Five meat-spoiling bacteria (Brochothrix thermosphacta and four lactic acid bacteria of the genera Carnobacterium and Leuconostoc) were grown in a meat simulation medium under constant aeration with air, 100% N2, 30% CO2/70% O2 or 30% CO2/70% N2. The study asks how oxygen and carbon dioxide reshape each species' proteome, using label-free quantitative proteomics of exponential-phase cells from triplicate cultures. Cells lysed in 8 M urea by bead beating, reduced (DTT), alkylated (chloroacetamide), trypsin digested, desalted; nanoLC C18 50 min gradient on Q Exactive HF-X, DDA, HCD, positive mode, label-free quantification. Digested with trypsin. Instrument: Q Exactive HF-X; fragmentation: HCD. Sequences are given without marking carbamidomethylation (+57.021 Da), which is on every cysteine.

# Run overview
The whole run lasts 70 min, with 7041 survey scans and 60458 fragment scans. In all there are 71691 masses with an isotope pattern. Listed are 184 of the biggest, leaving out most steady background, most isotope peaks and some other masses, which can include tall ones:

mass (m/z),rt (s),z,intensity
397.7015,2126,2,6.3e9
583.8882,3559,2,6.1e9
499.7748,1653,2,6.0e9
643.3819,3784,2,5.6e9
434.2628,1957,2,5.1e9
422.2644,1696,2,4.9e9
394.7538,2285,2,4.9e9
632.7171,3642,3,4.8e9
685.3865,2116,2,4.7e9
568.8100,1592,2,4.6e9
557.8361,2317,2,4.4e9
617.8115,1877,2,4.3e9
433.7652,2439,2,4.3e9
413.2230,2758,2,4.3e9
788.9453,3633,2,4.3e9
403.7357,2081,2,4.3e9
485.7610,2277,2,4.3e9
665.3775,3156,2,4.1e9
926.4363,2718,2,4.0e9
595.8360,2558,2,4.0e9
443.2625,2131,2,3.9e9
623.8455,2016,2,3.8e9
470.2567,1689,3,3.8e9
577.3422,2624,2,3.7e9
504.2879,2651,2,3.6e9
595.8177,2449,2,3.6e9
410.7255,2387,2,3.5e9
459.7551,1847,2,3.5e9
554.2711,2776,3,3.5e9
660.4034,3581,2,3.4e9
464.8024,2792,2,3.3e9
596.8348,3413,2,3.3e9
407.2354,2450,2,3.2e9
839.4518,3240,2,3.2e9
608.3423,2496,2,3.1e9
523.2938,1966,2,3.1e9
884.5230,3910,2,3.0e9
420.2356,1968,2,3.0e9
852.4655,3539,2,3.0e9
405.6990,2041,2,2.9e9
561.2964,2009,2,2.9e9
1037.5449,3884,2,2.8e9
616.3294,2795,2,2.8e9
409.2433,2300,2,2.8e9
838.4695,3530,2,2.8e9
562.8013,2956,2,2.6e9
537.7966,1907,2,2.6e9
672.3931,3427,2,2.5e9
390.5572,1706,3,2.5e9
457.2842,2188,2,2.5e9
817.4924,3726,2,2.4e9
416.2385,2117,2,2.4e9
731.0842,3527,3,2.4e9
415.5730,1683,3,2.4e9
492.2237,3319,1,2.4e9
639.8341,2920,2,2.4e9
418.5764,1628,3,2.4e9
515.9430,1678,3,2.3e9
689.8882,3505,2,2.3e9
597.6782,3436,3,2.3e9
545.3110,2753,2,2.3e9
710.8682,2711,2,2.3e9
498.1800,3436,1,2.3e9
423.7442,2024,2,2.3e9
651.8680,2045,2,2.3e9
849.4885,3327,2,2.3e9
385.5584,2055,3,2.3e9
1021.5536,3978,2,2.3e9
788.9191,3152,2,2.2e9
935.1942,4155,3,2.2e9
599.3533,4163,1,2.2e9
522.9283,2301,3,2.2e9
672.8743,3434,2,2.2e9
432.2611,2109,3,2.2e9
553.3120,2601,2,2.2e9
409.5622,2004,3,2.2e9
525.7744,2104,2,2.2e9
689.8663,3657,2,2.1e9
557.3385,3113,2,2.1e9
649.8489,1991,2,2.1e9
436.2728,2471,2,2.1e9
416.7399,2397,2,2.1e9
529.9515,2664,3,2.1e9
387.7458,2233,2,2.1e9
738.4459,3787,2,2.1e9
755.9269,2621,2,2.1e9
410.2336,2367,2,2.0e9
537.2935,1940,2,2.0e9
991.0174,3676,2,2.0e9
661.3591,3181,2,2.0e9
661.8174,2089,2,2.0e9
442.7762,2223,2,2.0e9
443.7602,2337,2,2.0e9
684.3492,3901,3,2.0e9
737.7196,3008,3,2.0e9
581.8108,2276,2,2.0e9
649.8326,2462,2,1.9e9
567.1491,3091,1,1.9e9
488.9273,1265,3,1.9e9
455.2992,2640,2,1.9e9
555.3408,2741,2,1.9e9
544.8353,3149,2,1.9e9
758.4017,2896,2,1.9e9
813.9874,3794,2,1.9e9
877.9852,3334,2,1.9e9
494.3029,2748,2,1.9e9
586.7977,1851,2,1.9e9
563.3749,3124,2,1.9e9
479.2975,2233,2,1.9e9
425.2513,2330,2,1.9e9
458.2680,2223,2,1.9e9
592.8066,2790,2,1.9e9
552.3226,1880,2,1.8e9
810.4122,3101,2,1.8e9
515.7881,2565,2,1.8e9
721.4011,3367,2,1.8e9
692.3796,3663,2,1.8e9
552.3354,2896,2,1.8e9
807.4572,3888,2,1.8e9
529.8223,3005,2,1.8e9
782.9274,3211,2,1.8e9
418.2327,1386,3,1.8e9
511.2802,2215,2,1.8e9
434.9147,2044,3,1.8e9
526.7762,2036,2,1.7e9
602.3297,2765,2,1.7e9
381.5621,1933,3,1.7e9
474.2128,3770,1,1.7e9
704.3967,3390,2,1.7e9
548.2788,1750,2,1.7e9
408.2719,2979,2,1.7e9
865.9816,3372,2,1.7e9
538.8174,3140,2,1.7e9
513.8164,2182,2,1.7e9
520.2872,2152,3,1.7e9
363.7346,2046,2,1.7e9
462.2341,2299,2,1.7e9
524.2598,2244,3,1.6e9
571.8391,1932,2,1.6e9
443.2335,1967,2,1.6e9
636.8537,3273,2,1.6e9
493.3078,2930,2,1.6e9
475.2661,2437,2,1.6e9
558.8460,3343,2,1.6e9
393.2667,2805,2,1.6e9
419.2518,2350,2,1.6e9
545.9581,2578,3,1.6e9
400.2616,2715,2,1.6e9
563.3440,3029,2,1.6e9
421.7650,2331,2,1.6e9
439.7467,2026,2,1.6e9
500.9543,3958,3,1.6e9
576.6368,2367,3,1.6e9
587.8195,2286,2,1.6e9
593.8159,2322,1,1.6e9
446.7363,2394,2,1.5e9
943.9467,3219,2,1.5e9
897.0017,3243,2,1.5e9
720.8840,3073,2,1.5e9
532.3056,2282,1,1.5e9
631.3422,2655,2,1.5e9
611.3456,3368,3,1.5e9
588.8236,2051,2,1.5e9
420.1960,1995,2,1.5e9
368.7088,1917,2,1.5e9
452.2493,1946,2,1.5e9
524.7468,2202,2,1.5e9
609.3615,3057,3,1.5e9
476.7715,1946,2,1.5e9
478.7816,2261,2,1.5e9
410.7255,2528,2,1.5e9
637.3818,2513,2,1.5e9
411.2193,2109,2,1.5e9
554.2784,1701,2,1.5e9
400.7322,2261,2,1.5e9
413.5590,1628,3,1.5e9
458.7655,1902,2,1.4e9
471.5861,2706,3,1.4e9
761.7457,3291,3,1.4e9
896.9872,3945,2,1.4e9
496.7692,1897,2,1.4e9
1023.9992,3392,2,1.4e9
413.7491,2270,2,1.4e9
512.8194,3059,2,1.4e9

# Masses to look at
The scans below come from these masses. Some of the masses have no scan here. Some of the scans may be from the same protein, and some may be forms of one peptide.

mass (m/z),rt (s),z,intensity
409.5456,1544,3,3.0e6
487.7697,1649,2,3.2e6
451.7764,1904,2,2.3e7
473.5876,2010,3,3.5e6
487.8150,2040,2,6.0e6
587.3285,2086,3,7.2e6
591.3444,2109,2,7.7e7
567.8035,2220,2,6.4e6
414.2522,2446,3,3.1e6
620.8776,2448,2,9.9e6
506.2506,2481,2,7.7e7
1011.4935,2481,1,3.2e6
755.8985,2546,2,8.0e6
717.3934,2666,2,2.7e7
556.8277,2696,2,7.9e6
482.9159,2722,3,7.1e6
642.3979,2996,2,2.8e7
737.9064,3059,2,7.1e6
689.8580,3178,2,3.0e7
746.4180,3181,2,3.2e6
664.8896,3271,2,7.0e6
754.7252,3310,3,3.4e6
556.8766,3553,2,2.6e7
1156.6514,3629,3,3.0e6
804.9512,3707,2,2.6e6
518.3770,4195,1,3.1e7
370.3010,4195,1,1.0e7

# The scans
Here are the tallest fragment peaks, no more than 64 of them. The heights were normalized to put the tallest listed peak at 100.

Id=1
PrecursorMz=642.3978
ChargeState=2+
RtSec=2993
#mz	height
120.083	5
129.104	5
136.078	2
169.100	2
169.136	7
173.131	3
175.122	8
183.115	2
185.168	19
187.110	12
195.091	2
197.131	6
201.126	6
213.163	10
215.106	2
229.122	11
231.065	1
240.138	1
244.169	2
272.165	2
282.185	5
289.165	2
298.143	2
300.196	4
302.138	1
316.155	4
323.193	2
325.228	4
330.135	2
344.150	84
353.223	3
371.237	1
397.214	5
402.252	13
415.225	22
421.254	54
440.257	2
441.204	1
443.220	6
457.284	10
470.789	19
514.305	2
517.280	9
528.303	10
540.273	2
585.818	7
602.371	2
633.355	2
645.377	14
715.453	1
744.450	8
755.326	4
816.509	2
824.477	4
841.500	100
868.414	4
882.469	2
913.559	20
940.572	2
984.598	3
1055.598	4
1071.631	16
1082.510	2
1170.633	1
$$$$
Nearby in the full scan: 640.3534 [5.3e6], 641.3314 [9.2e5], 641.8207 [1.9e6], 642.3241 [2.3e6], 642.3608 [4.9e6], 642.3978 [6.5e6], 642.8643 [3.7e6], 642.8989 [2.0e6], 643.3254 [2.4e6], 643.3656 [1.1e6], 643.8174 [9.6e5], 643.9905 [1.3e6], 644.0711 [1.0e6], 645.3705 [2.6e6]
Labelled peaks: y8 913.559, a2 185.168, y10 1071.631, b2 213.163, y8²⁺ 457.284, y1 175.122, b3-H2O 282.185, b3 300.196, b4-H2O 353.223, y9 984.598, y5 602.371, y7 816.509, y6 715.453, b4 371.237
Potential peptides:
1. LVSAPTINVTIR, near certain, 99%
Protein: CdaA regulatory protein CdaR (CNY62_03630, A0A1D2L2N7)

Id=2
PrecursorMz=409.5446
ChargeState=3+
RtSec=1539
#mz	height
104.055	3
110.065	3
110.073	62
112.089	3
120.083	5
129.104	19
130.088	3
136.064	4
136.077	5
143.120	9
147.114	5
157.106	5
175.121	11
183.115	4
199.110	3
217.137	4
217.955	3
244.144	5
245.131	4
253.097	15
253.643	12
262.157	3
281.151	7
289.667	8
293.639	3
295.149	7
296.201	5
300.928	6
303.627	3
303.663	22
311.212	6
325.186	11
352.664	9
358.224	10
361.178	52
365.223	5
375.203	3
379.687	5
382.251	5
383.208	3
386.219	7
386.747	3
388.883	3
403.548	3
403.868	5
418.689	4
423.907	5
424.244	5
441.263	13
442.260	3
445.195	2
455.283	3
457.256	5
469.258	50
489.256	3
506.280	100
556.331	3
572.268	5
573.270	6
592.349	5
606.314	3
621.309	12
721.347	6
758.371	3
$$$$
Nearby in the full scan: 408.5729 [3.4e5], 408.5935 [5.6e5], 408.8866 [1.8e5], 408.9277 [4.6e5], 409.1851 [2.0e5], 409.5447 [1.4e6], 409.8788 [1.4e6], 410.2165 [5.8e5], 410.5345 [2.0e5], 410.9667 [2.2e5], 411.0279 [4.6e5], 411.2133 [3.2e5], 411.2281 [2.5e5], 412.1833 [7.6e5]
Labelled peaks: y4 506.280, imm. H 110.073, b6²⁺ 361.178, b4 469.258, b5²⁺ 303.663, internal HD 253.097, a4 441.263, y4²⁺ 253.643, y5 621.309, y1 175.121, b6-NH3²⁺ 352.664, b5-NH3²⁺ 295.149, b6 721.347, imm. F 120.083, b2 244.144, prec-NH3³⁺ 403.868, y6²⁺ 379.687, y4-NH3²⁺ 245.131, y4-NH3 489.256, y2 262.157, y6 758.371, b5 606.314, imm. R-NH3 112.089
Potential peptides:
1. RSPQHDPFSR, near certain, 99%
Protein: tRNA pseudouridine synthase A (truA, A0A2X0RTB3)

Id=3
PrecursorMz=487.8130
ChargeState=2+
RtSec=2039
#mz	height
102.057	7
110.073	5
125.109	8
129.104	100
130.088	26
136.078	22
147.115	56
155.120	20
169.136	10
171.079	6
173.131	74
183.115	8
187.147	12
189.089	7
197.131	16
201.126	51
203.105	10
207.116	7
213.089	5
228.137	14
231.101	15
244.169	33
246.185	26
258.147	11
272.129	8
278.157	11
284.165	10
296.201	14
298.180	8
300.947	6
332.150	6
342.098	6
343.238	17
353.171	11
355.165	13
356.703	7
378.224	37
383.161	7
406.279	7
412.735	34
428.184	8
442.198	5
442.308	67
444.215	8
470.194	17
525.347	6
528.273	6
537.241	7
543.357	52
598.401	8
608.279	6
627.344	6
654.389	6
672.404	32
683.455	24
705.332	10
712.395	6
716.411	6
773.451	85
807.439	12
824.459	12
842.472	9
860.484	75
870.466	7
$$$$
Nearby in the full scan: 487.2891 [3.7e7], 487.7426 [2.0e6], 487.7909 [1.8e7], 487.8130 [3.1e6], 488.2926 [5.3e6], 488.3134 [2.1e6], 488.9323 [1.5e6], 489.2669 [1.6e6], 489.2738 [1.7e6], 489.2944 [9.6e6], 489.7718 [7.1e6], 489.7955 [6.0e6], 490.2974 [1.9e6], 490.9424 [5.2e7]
Labelled peaks: y1-H2O 129.104, y1 147.115, y1-NH3 130.088, y2 246.185, y7 683.455, imm. Y 136.078, y3 343.238, y8²⁺ 406.279
Potential peptides:
1. YKGAVLPVK, near certain, 99%
Protein: Lipoprotein (CNY62_08220, A0A1D2KKT3)
Likely also present: LSTETPVVK (2+), giving b2 201.126, y4 442.308, y5 543.357, y6 672.404, y7 773.451, y8 860.484

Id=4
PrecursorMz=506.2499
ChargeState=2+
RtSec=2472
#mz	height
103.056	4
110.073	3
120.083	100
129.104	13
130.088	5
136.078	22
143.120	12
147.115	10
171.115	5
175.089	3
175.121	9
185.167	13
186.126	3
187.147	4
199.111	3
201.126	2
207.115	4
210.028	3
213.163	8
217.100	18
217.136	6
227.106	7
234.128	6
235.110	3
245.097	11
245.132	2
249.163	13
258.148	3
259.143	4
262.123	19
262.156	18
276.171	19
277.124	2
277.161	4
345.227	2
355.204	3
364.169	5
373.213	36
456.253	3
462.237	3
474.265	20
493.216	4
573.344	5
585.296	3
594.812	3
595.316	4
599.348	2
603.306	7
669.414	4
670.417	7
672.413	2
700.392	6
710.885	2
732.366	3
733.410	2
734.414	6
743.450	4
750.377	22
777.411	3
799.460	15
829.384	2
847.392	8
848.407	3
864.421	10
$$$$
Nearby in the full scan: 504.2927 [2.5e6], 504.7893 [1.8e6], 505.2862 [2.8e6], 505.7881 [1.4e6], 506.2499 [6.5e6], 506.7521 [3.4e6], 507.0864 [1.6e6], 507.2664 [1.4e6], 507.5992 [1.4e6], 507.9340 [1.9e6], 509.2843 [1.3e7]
Labelled peaks: imm. F 120.083, y3 373.213, y6 750.377, y4 474.265, b2 262.123, y1-H2O 129.104, b2-NH3 245.097, y1 147.115, y7 864.421, y7-NH3 847.392, y5 603.306, internal PE 227.106, a2 234.128, y1-NH3 130.088, internal TP-CO 171.115, y5-H2O 585.296, y4-H2O 456.253, y2-H2O 258.148, y3-H2O 355.204, internal TP 199.111, y6-H2O 732.366, internal FE 277.124
Potential peptides:
1. FNFETPEK, near certain, 99%
Protein: DUF1149 domain-containing protein (BTBSAS_40093, A0A1D2KE80)

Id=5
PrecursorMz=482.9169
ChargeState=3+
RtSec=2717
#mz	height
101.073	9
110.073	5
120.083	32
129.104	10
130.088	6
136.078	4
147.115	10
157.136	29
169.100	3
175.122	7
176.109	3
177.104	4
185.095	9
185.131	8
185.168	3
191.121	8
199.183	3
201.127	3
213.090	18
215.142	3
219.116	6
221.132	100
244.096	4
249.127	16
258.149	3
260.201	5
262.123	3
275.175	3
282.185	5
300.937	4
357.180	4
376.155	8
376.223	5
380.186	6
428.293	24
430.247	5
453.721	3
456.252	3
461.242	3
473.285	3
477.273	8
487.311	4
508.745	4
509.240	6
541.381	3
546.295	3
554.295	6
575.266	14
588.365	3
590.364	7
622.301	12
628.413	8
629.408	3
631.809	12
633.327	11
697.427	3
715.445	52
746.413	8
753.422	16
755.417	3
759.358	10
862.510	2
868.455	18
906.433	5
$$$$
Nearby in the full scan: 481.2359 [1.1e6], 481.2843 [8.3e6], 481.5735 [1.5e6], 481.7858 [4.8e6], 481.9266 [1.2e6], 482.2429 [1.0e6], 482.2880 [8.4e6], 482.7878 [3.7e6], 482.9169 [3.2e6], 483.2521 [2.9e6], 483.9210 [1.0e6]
Labelled peaks: imm. F 120.083, a2 157.136, y9²⁺ 575.266, y5 622.301, y10²⁺ 631.809, y6 759.358, imm. Q 101.073, b2 185.131, y1 175.122, y6²⁺ 380.186, y8-NH3²⁺ 509.240, y7 906.433, imm. H 110.073, y8-H2O²⁺ 508.745, internal IDQ 357.180, y7²⁺ 453.721
Potential peptides:
1. ALIDQFHGNFER, near certain, 99%
Protein: MarR family transcriptional regulator (BTBSAS_10050, A0A1D2LLG5)

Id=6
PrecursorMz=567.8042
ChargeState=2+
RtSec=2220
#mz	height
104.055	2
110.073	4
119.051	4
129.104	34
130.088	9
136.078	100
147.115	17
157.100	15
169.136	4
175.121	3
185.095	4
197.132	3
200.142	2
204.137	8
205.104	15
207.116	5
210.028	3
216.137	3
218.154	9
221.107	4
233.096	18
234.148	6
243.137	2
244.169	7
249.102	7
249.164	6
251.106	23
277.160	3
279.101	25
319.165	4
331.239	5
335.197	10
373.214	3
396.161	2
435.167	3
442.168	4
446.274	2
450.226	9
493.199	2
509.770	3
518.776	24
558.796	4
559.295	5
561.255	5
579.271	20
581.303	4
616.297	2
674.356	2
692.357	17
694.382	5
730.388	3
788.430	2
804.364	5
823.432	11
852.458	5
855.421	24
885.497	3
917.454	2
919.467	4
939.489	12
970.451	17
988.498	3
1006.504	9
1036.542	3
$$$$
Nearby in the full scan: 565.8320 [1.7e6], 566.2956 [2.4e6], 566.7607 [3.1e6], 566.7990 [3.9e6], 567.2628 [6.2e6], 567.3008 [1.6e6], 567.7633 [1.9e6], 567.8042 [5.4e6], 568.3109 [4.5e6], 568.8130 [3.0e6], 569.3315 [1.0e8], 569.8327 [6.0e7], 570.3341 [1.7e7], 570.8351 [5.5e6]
Labelled peaks: y1-H2O 129.104, y1 147.115, y9 1006.504, y1-NH3 130.088, b8-H2O²⁺ 450.226, y2 218.154, prec-NH3²⁺ 559.295, y3 331.239, b7 804.364, prec-H2O²⁺ 558.796, y8 919.467, b2 216.137, b9 988.498, imm. M 104.055, y2-H2O 200.142, b8 917.454, y7 788.430
Potential peptides:
1. KSMNLDDIAK, near certain, 99%
Protein: YceG-like family protein (CNY62_01910, A0A1D2KV89)
Likely also present: YDYLEDTSK (2+), giving y2 234.148, b2 279.101, y3 335.197, b3 442.168, y5 579.271, y6 692.357, y7 855.421, y8 970.451

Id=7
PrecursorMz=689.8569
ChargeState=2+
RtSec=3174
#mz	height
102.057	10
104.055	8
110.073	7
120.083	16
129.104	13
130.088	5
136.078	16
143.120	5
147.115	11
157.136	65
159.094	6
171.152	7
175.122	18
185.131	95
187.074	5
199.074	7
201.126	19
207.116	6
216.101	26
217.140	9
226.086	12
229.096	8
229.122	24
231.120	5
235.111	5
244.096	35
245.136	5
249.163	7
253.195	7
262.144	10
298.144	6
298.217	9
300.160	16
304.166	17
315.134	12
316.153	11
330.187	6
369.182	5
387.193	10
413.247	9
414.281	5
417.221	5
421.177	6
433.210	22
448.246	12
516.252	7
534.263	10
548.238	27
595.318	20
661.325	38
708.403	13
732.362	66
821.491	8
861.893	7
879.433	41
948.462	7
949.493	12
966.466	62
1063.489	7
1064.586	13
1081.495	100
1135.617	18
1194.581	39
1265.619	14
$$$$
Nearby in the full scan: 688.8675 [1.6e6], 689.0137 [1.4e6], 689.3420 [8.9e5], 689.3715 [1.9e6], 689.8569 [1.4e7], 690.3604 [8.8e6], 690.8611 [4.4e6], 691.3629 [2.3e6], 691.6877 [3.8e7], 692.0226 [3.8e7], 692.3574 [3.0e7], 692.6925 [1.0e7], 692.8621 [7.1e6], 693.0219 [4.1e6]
Labelled peaks: y9 1081.495, b2 185.131, y6 732.362, a2 157.136, y8 966.466, y7 879.433, y10 1194.581, y5 661.325, y4 548.238, internal ID 229.122, y3 433.210, internal ID-CO 201.126, y1 175.122, y2 304.166, internal AID 300.160, imm. F 120.083, y11 1265.619, internal IDS 316.153, internal AIDS 387.193, imm. E 102.057, b3 298.217, b4 413.247, y9-H2O 1063.489, y8-H2O 948.462, internal IDS-H2O 298.144, internal DSFA 421.177, internal SF-CO 207.116, internal SF 235.111
Potential peptides:
1. LAIDSFALDEER, near certain, 99%
Protein: DUF2140 domain-containing protein (CNY62_10925, A0A291KI10)
Likely also present: NEADQLIFSVDK (2+), giving y1 147.115, b2 244.096, y2 262.144, b3 315.134, y4 448.246, y5 595.318, y6 708.403, y7 821.491, y10 1135.617

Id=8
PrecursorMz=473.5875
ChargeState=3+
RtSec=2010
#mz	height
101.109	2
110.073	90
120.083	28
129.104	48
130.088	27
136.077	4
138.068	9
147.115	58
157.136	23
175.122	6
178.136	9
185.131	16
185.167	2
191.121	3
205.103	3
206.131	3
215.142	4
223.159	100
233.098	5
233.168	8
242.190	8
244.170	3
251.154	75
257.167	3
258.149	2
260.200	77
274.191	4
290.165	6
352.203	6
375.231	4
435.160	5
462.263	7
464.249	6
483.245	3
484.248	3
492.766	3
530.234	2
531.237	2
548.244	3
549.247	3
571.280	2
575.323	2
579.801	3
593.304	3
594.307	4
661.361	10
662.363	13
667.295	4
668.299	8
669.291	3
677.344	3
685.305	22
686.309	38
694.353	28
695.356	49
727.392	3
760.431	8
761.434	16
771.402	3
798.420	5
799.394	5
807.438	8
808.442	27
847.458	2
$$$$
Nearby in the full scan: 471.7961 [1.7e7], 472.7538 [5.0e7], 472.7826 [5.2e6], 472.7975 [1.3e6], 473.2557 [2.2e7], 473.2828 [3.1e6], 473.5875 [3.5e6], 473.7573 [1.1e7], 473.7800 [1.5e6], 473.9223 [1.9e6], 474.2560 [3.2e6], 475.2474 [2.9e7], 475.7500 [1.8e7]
Labelled peaks: imm. H 110.073, y2 260.200, y1 147.115, y1-H2O 129.104, imm. F 120.083, y1-NH3 130.088, y7 760.431, y2-H2O 242.190, a2 233.168, y11²⁺ 579.801, y9-NH3²⁺ 484.248, y9²⁺ 492.766, internal ASV 258.149, y8 847.458, b11-H2O²⁺ 571.280, imm. K 101.109
Potential peptides:
1. FISSHSASVNEIK, very likely, 85%
Protein: GNAT family N-acetyltransferase (CNY62_04560, A0A1D2KTP5)

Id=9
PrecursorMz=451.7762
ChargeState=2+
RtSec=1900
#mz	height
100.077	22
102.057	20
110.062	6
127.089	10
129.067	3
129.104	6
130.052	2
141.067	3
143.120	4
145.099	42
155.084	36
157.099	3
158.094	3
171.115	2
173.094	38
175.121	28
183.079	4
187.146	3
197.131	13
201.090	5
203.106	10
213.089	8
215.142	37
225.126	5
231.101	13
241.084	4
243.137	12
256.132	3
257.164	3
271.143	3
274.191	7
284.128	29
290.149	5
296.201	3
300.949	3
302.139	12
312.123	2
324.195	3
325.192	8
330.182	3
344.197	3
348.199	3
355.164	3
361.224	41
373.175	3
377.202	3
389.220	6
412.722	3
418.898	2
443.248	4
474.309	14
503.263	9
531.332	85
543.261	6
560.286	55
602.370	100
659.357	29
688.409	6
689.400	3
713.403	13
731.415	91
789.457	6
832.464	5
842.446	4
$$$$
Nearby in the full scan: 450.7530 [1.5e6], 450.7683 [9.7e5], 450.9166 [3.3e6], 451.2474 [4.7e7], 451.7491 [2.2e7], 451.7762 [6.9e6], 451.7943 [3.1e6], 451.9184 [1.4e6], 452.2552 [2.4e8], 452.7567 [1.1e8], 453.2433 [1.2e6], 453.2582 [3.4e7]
Labelled peaks: b2 215.142, b2-H2O 197.131, y7 789.457, y6 688.409, prec-NH3²⁺ 443.248, a2 187.146
Potential peptides:
1. ITNVQLSK, likely, 75%
Protein: CdaA regulatory protein CdaR (CNY62_03630, A0A1D2L2N7), if the peptide is right

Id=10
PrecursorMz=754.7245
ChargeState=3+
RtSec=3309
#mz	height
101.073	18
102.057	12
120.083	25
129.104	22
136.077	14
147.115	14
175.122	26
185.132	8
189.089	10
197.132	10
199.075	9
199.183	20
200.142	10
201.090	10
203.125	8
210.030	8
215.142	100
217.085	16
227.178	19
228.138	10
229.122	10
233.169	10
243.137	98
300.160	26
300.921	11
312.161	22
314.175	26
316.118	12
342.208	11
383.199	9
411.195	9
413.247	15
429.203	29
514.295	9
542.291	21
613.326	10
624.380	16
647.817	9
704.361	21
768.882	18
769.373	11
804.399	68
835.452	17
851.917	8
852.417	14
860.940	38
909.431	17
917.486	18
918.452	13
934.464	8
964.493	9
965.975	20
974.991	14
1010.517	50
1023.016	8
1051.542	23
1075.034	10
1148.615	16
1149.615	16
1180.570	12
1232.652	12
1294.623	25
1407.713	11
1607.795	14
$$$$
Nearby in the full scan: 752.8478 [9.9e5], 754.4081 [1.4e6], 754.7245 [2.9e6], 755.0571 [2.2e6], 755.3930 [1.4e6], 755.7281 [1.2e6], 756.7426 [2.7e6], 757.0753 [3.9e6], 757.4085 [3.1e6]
Labelled peaks: a2 215.142, b2 243.137, y13²⁺ 804.399, y17²⁺ 1010.517, y14²⁺ 860.940, b4 429.203, b3 314.175, internal ADL 300.160, y1 175.122, imm. F 120.083, y10 1294.623, y8 1051.542, b5 542.291, y11²⁺ 704.361, internal LI-CO 199.183, internal LI 227.178, imm. Q 101.073, y15²⁺ 917.486, y12²⁺ 768.882, y6 835.452, internal ES 217.085, internal ADLI 413.247, y13 1607.795, y16²⁺ 974.991, y14-NH3²⁺ 852.417, y9 1180.570, imm. E 102.057, internal EAD 316.118, internal DLI 342.208, y11 1407.713, internal ES-CO 189.089, internal LN 228.138, internal LN-CO 200.142, y18²⁺ 1075.034, internal DL 229.122, internal EA 201.090, b4-H2O 411.195, y10²⁺ 647.817, y7 964.493, a5 514.295, internal ES-H2O 199.075, internal IA 185.132
Potential peptides:
1. LEADLIAELNESEQQEFKR, near certain, 99%
Protein: MarR family transcriptional regulator (BTBSAS_10050, A0A1D2LLG5)

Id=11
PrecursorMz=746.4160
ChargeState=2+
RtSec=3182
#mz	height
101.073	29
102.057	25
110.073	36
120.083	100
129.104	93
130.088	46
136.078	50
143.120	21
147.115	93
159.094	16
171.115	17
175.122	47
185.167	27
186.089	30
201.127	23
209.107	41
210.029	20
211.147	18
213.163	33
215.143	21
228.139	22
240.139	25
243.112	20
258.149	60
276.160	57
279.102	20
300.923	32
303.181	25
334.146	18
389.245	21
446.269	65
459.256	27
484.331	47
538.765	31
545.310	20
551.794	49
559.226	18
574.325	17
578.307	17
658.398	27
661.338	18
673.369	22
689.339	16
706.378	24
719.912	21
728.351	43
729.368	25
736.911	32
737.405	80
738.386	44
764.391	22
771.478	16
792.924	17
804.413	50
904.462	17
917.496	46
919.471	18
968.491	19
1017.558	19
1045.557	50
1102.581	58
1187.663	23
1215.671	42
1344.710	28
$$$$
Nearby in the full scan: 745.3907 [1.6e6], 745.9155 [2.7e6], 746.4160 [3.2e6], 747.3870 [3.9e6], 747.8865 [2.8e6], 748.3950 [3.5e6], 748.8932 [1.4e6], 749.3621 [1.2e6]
Labelled peaks: y1 147.115, y1-H2O 129.104, prec-NH3²⁺ 737.405, y4 446.269, y2-H2O 258.149, b11 1102.581, y2 276.160, b10 1045.557, b8 804.413, b11²⁺ 551.794, y1-NH3 130.088, b9 917.496, b12 1215.671, prec-H2O²⁺ 736.911, imm. Q 101.073, b13 1344.710, b9²⁺ 459.256, imm. E 102.057, b7 673.369, y3 389.245, a10 1017.558, y5 574.325
Potential peptides:
1. RGASITSMLQGLEK isolated at M+1, near certain, 99%
Protein: MarR family transcriptional regulator (BTBSAS_10050, A0A1D2LLG5)

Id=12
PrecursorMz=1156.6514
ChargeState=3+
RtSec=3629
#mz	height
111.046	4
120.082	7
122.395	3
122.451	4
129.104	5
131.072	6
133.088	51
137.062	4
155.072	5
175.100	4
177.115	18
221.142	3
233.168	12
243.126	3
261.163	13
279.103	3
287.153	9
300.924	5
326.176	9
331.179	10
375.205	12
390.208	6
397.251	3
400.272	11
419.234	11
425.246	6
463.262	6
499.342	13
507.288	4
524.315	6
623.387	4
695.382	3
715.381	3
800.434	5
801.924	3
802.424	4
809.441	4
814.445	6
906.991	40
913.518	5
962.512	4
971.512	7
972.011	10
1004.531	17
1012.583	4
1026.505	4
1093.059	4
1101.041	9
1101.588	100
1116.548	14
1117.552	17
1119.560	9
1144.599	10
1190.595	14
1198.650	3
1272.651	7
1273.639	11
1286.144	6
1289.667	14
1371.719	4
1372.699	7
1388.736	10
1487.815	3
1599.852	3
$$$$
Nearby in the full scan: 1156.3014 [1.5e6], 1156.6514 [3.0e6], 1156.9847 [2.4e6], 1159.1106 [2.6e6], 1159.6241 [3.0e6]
Labelled peaks: -
Potential peptides: none found

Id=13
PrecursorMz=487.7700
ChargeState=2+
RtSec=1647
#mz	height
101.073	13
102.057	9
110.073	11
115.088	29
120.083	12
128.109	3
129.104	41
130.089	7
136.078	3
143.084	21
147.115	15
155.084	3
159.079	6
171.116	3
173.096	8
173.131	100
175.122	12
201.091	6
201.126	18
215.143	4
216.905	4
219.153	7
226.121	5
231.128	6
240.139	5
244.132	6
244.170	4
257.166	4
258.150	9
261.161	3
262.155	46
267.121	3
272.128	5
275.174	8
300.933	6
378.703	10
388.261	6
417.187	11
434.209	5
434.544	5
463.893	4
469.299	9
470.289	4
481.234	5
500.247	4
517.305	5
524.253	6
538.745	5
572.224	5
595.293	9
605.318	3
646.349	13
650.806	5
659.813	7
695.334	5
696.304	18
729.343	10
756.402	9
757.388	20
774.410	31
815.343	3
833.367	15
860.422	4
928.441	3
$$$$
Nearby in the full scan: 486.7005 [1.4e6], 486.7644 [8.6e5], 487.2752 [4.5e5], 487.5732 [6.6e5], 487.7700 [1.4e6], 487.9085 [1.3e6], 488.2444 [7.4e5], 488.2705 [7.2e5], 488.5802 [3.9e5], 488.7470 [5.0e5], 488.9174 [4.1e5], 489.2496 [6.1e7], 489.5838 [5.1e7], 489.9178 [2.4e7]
Labelled peaks: a2 173.131, y1-H2O 129.104, y6 774.410, y6-NH3 757.388, b2 201.126, y1 147.115, imm. Q 101.073, y5 646.349, y6-H2O²⁺ 378.703, y2-NH3 258.150, y6-H2O 756.402, imm. E 102.057, y2 275.174, y1-NH3 130.089, y3 388.261, y4 517.305, y2-H2O 257.166
Potential peptides:
1. TVQEEIQK, near certain, 99%
Protein: tRNA pseudouridine synthase A (truA, A0A2X0RTB3)

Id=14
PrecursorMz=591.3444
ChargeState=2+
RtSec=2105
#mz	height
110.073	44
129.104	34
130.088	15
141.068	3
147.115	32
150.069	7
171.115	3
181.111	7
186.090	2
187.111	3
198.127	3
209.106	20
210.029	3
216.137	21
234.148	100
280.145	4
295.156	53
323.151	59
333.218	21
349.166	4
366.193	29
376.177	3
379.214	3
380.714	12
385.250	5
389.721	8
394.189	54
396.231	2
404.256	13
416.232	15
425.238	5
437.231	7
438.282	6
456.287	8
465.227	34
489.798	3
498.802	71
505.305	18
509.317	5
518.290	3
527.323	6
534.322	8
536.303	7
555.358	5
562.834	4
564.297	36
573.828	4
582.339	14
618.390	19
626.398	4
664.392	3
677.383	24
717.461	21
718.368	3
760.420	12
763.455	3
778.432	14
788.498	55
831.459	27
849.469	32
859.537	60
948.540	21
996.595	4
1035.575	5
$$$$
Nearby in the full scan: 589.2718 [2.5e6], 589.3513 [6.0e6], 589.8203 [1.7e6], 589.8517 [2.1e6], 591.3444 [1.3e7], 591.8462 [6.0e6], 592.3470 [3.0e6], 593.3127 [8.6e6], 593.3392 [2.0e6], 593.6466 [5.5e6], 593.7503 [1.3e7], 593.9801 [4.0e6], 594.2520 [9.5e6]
Labelled peaks: y1-H2O 129.104, y1 147.115, b6 677.383, y5 505.305, y1-NH3 130.088, b7 778.432, prec-H2O²⁺ 582.339, y4 404.256, b7-H2O²⁺ 380.714, b7-H2O 760.420, b7²⁺ 389.721, b10 1035.575, b10²⁺ 518.290, y2-NH3 187.111
Potential peptides:
1. KGTRSFTSLGK, long shot, 35%
Protein: MobP2 family relaxase (mobP2, A0AAW9K7Q1, Carnobacterium maltaromaticum), if the peptide is right

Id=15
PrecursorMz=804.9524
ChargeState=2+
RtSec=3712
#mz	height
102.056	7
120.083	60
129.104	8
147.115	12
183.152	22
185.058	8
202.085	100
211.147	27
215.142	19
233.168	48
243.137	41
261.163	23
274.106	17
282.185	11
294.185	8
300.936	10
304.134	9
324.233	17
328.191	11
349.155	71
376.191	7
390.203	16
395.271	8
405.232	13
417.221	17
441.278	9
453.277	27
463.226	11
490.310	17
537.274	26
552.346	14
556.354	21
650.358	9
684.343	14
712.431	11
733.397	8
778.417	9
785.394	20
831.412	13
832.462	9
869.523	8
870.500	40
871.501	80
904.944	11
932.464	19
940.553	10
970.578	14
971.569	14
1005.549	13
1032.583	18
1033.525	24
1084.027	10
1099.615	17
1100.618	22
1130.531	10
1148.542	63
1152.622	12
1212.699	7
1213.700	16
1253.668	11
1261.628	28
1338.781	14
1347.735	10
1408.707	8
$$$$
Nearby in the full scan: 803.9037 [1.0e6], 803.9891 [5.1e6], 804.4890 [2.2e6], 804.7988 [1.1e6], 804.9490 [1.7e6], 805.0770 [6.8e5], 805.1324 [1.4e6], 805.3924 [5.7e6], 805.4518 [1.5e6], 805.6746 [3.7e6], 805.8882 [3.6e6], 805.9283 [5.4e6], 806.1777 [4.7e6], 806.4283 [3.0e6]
Labelled peaks: imm. F 120.083, b2 243.137, y4 537.274, a2 215.142, y8 1005.549, y1 147.115, y9 1152.622, y10 1253.668, y6 778.417, y5 650.358, y1-H2O 129.104, y2 294.185, imm. E 102.056
Potential peptides:
1. LELTFNIQLQDFK, very likely, 90%
Protein: DUF1149 domain-containing protein (BTBSAS_40093, A0A1D2KE80)
Likely also present: FLSDISLVDQPFVK (2+), giving b2 261.163, b4 463.226, y4 490.310, y6 733.397, y7 832.462, y9 1032.583, y12 1347.735

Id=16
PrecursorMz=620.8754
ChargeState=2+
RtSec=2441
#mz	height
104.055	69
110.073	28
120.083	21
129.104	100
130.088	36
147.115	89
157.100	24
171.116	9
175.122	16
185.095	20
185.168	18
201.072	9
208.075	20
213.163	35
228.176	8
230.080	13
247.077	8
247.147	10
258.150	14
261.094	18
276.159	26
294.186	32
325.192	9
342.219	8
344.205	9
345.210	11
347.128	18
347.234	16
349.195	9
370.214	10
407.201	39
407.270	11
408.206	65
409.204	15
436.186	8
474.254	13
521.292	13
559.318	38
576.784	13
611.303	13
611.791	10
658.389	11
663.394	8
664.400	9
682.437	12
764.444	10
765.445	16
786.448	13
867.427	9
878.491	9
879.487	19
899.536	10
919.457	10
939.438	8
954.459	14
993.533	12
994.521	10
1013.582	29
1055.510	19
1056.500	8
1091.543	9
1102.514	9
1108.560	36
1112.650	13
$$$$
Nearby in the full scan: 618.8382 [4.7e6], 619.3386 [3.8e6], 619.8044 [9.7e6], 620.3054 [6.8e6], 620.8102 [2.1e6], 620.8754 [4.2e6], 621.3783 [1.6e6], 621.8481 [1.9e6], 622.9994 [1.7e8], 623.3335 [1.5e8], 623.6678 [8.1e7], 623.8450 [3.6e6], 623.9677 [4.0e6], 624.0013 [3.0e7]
Labelled peaks: y1-H2O 129.104, y1 147.115, y5 559.318, y1-NH3 130.088, y9 1013.582, y3 347.234, y7 786.448, y10 1112.650, b6 682.437, y6 658.389, y8 899.536, b3-NH3 325.192, b3 342.219, b2 228.176
Potential peptides:
1. KVNIQVPDSIK, near certain, 99%
Protein: CdaA regulatory protein CdaR (CNY62_03630, A0A1D2L2N7)

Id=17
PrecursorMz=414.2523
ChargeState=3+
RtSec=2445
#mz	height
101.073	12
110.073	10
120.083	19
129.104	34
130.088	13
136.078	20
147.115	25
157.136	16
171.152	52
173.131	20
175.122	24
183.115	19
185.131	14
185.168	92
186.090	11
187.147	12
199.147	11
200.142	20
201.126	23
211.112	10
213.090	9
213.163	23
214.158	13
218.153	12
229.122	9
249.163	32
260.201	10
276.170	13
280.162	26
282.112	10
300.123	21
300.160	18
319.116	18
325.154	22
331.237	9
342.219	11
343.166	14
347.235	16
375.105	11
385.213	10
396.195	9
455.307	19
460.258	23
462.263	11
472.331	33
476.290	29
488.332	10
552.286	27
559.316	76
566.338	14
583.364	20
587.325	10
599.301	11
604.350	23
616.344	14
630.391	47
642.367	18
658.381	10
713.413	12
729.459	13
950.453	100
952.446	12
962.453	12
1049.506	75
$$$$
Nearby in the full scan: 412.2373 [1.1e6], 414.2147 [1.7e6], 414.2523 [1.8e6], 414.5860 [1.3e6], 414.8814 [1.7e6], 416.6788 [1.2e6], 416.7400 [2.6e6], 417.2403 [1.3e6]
Same neutral mass as scan 16, at another charge and at about the same time. Recurring here: scan 16's b3, y1, y3, y5 and y6.
Labelled peaks: y5 559.316, y1-H2O 129.104, y5²⁺ 280.162, y1 147.115, b5 583.364, b4 455.307, y3 347.235, b5-NH3 566.338, y1-NH3 130.088, imm. Q 101.073, b3 342.219, y4 462.263, y6 658.381, y7-NH3²⁺ 385.213, y2 260.201
Potential peptides:
1. KVNIQVPDSIK, near certain, 99%
Protein: CdaA regulatory protein CdaR (CNY62_03630, A0A1D2L2N7)

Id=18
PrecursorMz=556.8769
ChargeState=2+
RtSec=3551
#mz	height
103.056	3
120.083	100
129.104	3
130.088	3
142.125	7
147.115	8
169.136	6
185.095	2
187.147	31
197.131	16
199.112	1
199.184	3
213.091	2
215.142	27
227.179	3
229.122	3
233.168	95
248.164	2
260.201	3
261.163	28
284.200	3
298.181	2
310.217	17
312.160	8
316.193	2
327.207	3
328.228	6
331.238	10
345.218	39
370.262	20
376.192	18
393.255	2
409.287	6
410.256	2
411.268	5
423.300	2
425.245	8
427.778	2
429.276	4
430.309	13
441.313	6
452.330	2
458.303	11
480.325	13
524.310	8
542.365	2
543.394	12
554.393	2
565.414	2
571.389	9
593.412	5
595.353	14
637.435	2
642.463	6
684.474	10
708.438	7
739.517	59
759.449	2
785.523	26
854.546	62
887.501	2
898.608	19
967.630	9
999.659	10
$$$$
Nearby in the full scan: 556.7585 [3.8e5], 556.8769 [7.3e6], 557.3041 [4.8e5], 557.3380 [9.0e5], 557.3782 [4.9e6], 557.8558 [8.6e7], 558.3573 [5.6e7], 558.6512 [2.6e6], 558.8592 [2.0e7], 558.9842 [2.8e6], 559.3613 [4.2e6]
Labelled peaks: y3 345.218, a2 187.147, b2 215.142, y7 785.523, y8 898.608, b3-H2O 310.217, b2-H2O 197.131, y4 458.303, y9 999.659, y6 684.474, y5 571.389, y1 147.115, b3 328.228, internal ITLL 441.313, b4-H2O 411.268, b4 429.276, y1-H2O 129.104, y1-NH3 130.088, y3-H2O 327.207, b5 542.365, y2 248.164, internal TIT-H2O 298.181, internal TIT 316.193, b6-H2O 637.435
Potential peptides:
1. ITITLLLPTK, near certain, 99%
Protein: DUF2140 domain-containing protein (CNY62_10925, A0A291KI10)
Likely also present: FLDPVIVALK (2+), giving y2 260.201, b2 261.163, y3 331.238, b3 376.192, y4 430.309, y5 543.394, y6 642.463, y7 739.517, y8 854.546, y9 967.630

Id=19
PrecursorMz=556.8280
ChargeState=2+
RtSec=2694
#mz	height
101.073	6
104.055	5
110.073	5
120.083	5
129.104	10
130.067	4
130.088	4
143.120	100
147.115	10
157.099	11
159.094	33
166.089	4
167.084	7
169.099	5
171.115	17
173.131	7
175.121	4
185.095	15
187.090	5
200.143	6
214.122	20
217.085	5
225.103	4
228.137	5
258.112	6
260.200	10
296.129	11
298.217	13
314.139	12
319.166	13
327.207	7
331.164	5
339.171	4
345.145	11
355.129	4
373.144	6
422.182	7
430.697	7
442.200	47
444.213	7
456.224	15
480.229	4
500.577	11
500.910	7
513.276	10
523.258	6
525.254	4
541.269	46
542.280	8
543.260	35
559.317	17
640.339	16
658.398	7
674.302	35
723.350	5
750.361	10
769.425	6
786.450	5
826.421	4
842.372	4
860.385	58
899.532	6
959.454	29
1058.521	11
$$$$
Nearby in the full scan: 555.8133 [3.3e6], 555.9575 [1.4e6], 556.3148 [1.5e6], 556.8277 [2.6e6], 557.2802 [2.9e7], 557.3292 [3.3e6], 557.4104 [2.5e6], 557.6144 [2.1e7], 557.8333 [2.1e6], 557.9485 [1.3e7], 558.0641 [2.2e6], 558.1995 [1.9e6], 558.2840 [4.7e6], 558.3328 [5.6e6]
Compared with scan 17, this peptide measures about 128.09 Da lighter. Shared peaks include scan 17's y1, y2 and y5. Shifted by that mass: that scan's b3 to 214.122 (b2 here), b4 to 327.207 (b3 here).
Labelled peaks: b2 214.122, y5 559.317, y2 260.200, y1 147.115, y1-H2O 129.104, b3 327.207, y8 899.532, imm. Q 101.073, y7-NH3 769.425, y7 786.450, y1-NH3 130.088
Potential peptides:
1. VNIQVPDSIK, very likely, 90%
Protein: CdaA regulatory protein CdaR (CNY62_03630, A0A1D2L2N7)
Likely also present: GLPSEQVVWMSHGDK (3+), giving b2 171.115, y3 319.166, y4 456.224, y5 543.260, y6 674.302, y7 860.385, y8 959.454, y9 1058.521

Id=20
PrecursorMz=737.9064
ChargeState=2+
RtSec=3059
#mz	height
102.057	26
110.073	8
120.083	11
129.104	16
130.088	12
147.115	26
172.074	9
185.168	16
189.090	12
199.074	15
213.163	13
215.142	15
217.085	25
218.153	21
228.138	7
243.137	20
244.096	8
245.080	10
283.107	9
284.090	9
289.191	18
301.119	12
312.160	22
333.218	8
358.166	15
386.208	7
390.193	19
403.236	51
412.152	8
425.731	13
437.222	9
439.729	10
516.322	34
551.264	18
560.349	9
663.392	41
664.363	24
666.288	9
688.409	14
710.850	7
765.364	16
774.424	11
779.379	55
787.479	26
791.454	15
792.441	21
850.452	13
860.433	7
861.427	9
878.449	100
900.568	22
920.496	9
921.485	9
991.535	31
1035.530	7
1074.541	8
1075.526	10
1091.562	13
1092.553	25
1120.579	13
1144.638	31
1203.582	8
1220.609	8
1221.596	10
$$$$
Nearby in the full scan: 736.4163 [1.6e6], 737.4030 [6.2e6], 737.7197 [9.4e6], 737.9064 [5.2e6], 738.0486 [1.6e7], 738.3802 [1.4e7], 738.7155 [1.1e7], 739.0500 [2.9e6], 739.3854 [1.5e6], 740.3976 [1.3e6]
Labelled peaks: -
Potential peptides: unknown

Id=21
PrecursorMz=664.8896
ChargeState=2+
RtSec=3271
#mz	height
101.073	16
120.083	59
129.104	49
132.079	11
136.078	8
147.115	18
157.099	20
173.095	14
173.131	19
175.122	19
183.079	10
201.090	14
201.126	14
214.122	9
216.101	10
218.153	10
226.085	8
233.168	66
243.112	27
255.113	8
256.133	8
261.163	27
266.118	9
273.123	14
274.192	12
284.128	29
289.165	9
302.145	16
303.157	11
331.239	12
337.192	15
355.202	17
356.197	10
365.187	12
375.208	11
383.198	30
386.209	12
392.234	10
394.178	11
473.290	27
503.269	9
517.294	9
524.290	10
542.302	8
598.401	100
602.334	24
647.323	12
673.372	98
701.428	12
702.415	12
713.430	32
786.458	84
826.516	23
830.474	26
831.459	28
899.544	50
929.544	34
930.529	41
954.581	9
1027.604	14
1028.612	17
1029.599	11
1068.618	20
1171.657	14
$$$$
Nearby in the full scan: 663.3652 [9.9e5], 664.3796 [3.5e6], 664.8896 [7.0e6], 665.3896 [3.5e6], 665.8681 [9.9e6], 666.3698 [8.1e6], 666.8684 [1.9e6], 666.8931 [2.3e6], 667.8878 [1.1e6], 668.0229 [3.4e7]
Labelled peaks: y6 598.401, a2 233.168, imm. F 120.083, y1-H2O 129.104, y7 713.430, internal IDPG 383.198, b2 261.163, y8 826.516, y10 1068.618, y1 147.115, imm. Q 101.073, y2-NH3 201.126, y3 331.239, b3 375.208, internal LNQ 356.197, y2 218.153, b4 503.269, y9 954.581
Potential peptides:
1. FLNQIDPGLLAK, near certain, 99%
Protein: Lipoprotein (CNY62_08220, A0A1D2KKT3)
Likely also present: EATVVELNDLVK (2+), giving b2 201.090, y6 701.428, y7 830.474, y8 929.544, y9 1028.612

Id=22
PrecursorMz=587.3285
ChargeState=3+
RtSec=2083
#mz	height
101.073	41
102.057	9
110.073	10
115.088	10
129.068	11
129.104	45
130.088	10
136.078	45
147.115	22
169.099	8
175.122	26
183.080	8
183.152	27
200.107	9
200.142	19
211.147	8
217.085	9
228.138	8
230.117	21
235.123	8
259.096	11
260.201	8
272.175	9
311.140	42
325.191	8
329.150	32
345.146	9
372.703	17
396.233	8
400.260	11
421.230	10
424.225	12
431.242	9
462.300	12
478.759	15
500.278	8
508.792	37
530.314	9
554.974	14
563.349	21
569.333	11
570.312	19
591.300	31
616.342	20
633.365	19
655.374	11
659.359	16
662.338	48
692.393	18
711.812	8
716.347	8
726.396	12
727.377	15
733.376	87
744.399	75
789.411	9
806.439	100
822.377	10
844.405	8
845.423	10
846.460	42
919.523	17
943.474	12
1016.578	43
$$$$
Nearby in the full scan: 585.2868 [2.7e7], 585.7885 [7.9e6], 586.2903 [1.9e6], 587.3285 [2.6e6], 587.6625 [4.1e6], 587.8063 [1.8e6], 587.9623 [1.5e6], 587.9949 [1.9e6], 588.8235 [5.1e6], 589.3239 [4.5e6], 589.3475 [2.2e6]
Labelled peaks: y7 806.439, b7 744.399, y1-H2O 129.104, y9 1016.578, imm. Q 101.073, y9²⁺ 508.792, y1 147.115, y5 563.349, b6 616.342, b2 200.142, y6 692.393, b7²⁺ 372.703, y8 919.523, b7-NH3 727.377, y4 462.300, b7-H2O 726.396, b4 400.260, y1-NH3 130.088, b8²⁺ 421.230, internal SEQ 345.146, y7-NH3 789.411, imm. E 102.057, y9-NH3²⁺ 500.278, y2 260.201, internal PLN 325.191
Potential peptides:
1. AKVTSEQPLNETTTIK, near certain, 99%
Protein: CdaA regulatory protein CdaR (CNY62_03630, A0A1D2L2N7)

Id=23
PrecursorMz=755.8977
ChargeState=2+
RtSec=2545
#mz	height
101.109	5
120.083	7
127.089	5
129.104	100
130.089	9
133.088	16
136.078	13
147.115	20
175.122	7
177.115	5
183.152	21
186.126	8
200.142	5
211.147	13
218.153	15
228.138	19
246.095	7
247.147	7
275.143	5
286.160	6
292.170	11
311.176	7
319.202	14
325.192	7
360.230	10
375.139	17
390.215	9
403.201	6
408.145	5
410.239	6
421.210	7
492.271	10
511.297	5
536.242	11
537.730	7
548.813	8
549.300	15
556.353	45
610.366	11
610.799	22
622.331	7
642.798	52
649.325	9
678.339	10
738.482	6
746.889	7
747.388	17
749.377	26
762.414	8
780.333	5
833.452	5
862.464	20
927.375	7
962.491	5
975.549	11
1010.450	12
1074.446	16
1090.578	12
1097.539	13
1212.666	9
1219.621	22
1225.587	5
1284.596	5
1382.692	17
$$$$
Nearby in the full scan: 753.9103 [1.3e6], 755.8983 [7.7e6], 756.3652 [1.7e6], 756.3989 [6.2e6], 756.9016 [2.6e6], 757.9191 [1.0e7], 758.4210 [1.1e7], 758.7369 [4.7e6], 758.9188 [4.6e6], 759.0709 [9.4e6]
Labelled peaks: y1-H2O 129.104, y7 749.377, y11 1219.621, y8 862.464, y1 147.115, y12 1382.692, prec-NH3²⁺ 747.388, y2 218.153, y5 549.300, y3 319.202, imm. Y 136.078, y10 1090.578, y9 975.549, b2 292.170, b4 536.242, y6 678.339, b5 649.325, y1-NH3 130.089, b6 762.414, prec-H2O²⁺ 746.889, b3 421.210, b3-H2O 403.201, a1 101.109, y2-H2O 200.142, b8 962.491, b2-NH3 275.143, b7 833.452, internal YED 408.145
Potential peptides:
1. KYEDLLAETETAK, near certain, 99%
Protein: YceG-like family protein (CNY62_01910, A0A1D2KV89)
Likely also present: LNPIFM(+15.99)M(+15.99)QDSGAR (2+), giving y1 175.122, b2 228.138, b3 325.192, y4 390.215, y8 927.375, y9 1074.446, y11 1284.596

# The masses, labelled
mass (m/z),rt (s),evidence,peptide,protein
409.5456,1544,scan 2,RSPQHDPFSR,truA
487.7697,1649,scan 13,TVQEEIQK,truA
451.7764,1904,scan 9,ITNVQLSK (uncertain),"CdaA regulatory protein CdaR (A0A1D2L2N7), if the peptide is right"
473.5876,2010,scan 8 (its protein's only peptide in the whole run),FISSHSASVNEIK,GNAT family N-acetyltransferase (A0A1D2KTP5) (rests on one peptide)
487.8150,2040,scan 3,YKGAVLPVK,Lipoprotein (A0A1D2KKT3)
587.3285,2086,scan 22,AKVTSEQPLNETTTIK,CdaA regulatory protein CdaR (A0A1D2L2N7)
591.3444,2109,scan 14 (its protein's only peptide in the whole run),KGTRSFTSLGK (only a guess),"mobP2, if the peptide is right (rests on one peptide)"
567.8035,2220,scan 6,KSMNLDDIAK,YceG-like family protein (A0A1D2KV89)
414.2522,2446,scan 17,KVNIQVPDSIK,CdaA regulatory protein CdaR (A0A1D2L2N7)
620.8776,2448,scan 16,KVNIQVPDSIK,CdaA regulatory protein CdaR (A0A1D2L2N7)
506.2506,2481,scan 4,FNFETPEK,DUF1149 domain-containing protein (A0A1D2KE80)
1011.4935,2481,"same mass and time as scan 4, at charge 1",FNFETPEK,DUF1149 domain-containing protein (A0A1D2KE80)
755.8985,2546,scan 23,KYEDLLAETETAK,YceG-like family protein (A0A1D2KV89)
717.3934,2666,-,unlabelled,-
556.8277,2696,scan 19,VNIQVPDSIK,CdaA regulatory protein CdaR (A0A1D2L2N7)
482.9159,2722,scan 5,ALIDQFHGNFER,MarR family transcriptional regulator (A0A1D2LLG5)
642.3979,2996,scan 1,LVSAPTINVTIR,CdaA regulatory protein CdaR (A0A1D2L2N7)
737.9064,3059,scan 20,unlabelled,-
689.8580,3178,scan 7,LAIDSFALDEER,DUF2140 domain-containing protein (A0A291KI10)
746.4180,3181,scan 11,RGASITSMLQGLEK isolated at M+1,MarR family transcriptional regulator (A0A1D2LLG5)
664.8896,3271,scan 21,FLNQIDPGLLAK,Lipoprotein (A0A1D2KKT3)
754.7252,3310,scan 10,LEADLIAELNESEQQEFKR,MarR family transcriptional regulator (A0A1D2LLG5)
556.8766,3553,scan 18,ITITLLLPTK,DUF2140 domain-containing protein (A0A291KI10)
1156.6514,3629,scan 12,unlabelled,-
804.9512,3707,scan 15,LELTFNIQLQDFK,DUF1149 domain-containing protein (A0A1D2KE80)
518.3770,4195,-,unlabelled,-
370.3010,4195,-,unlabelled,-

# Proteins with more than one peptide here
- Scans 1, 16, 17, 19 and 22: 4 peptides of CdaA regulatory protein CdaR (CNY62_03630, A0A1D2L2N7). These scans cover residues 185-200 and 293-315 of its 377 residues. Scan 9 may belong here too.
- Scans 2 and 13: 2 peptides of tRNA pseudouridine synthase A (truA, A0A2X0RTB3). These scans cover residues 26-33 and 117-126 of its 252 residues.
- Scans 3 and 21: 2 peptides of Lipoprotein (CNY62_08220, A0A1D2KKT3). These scans cover residues 181-192 and 266-274 of its 274 residues.
- Scans 4 and 15: 2 peptides of DUF1149 domain-containing protein (BTBSAS_40093, A0A1D2KE80). These scans cover residues 13-20 and 55-67 of its 128 residues.
- Scans 5, 10 and 11: 3 peptides of MarR family transcriptional regulator (BTBSAS_10050, A0A1D2LLG5). These scans cover residues 67-80 and 106-136 of its 149 residues.
- Scans 6 and 23: 2 peptides of YceG-like family protein (CNY62_01910, A0A1D2KV89). These scans cover residues 57-69 and 153-162 of its 168 residues.
- Scans 7 and 18: 2 peptides of DUF2140 domain-containing protein (CNY62_10925, A0A291KI10). These scans cover residues 180-201 of its 201 residues.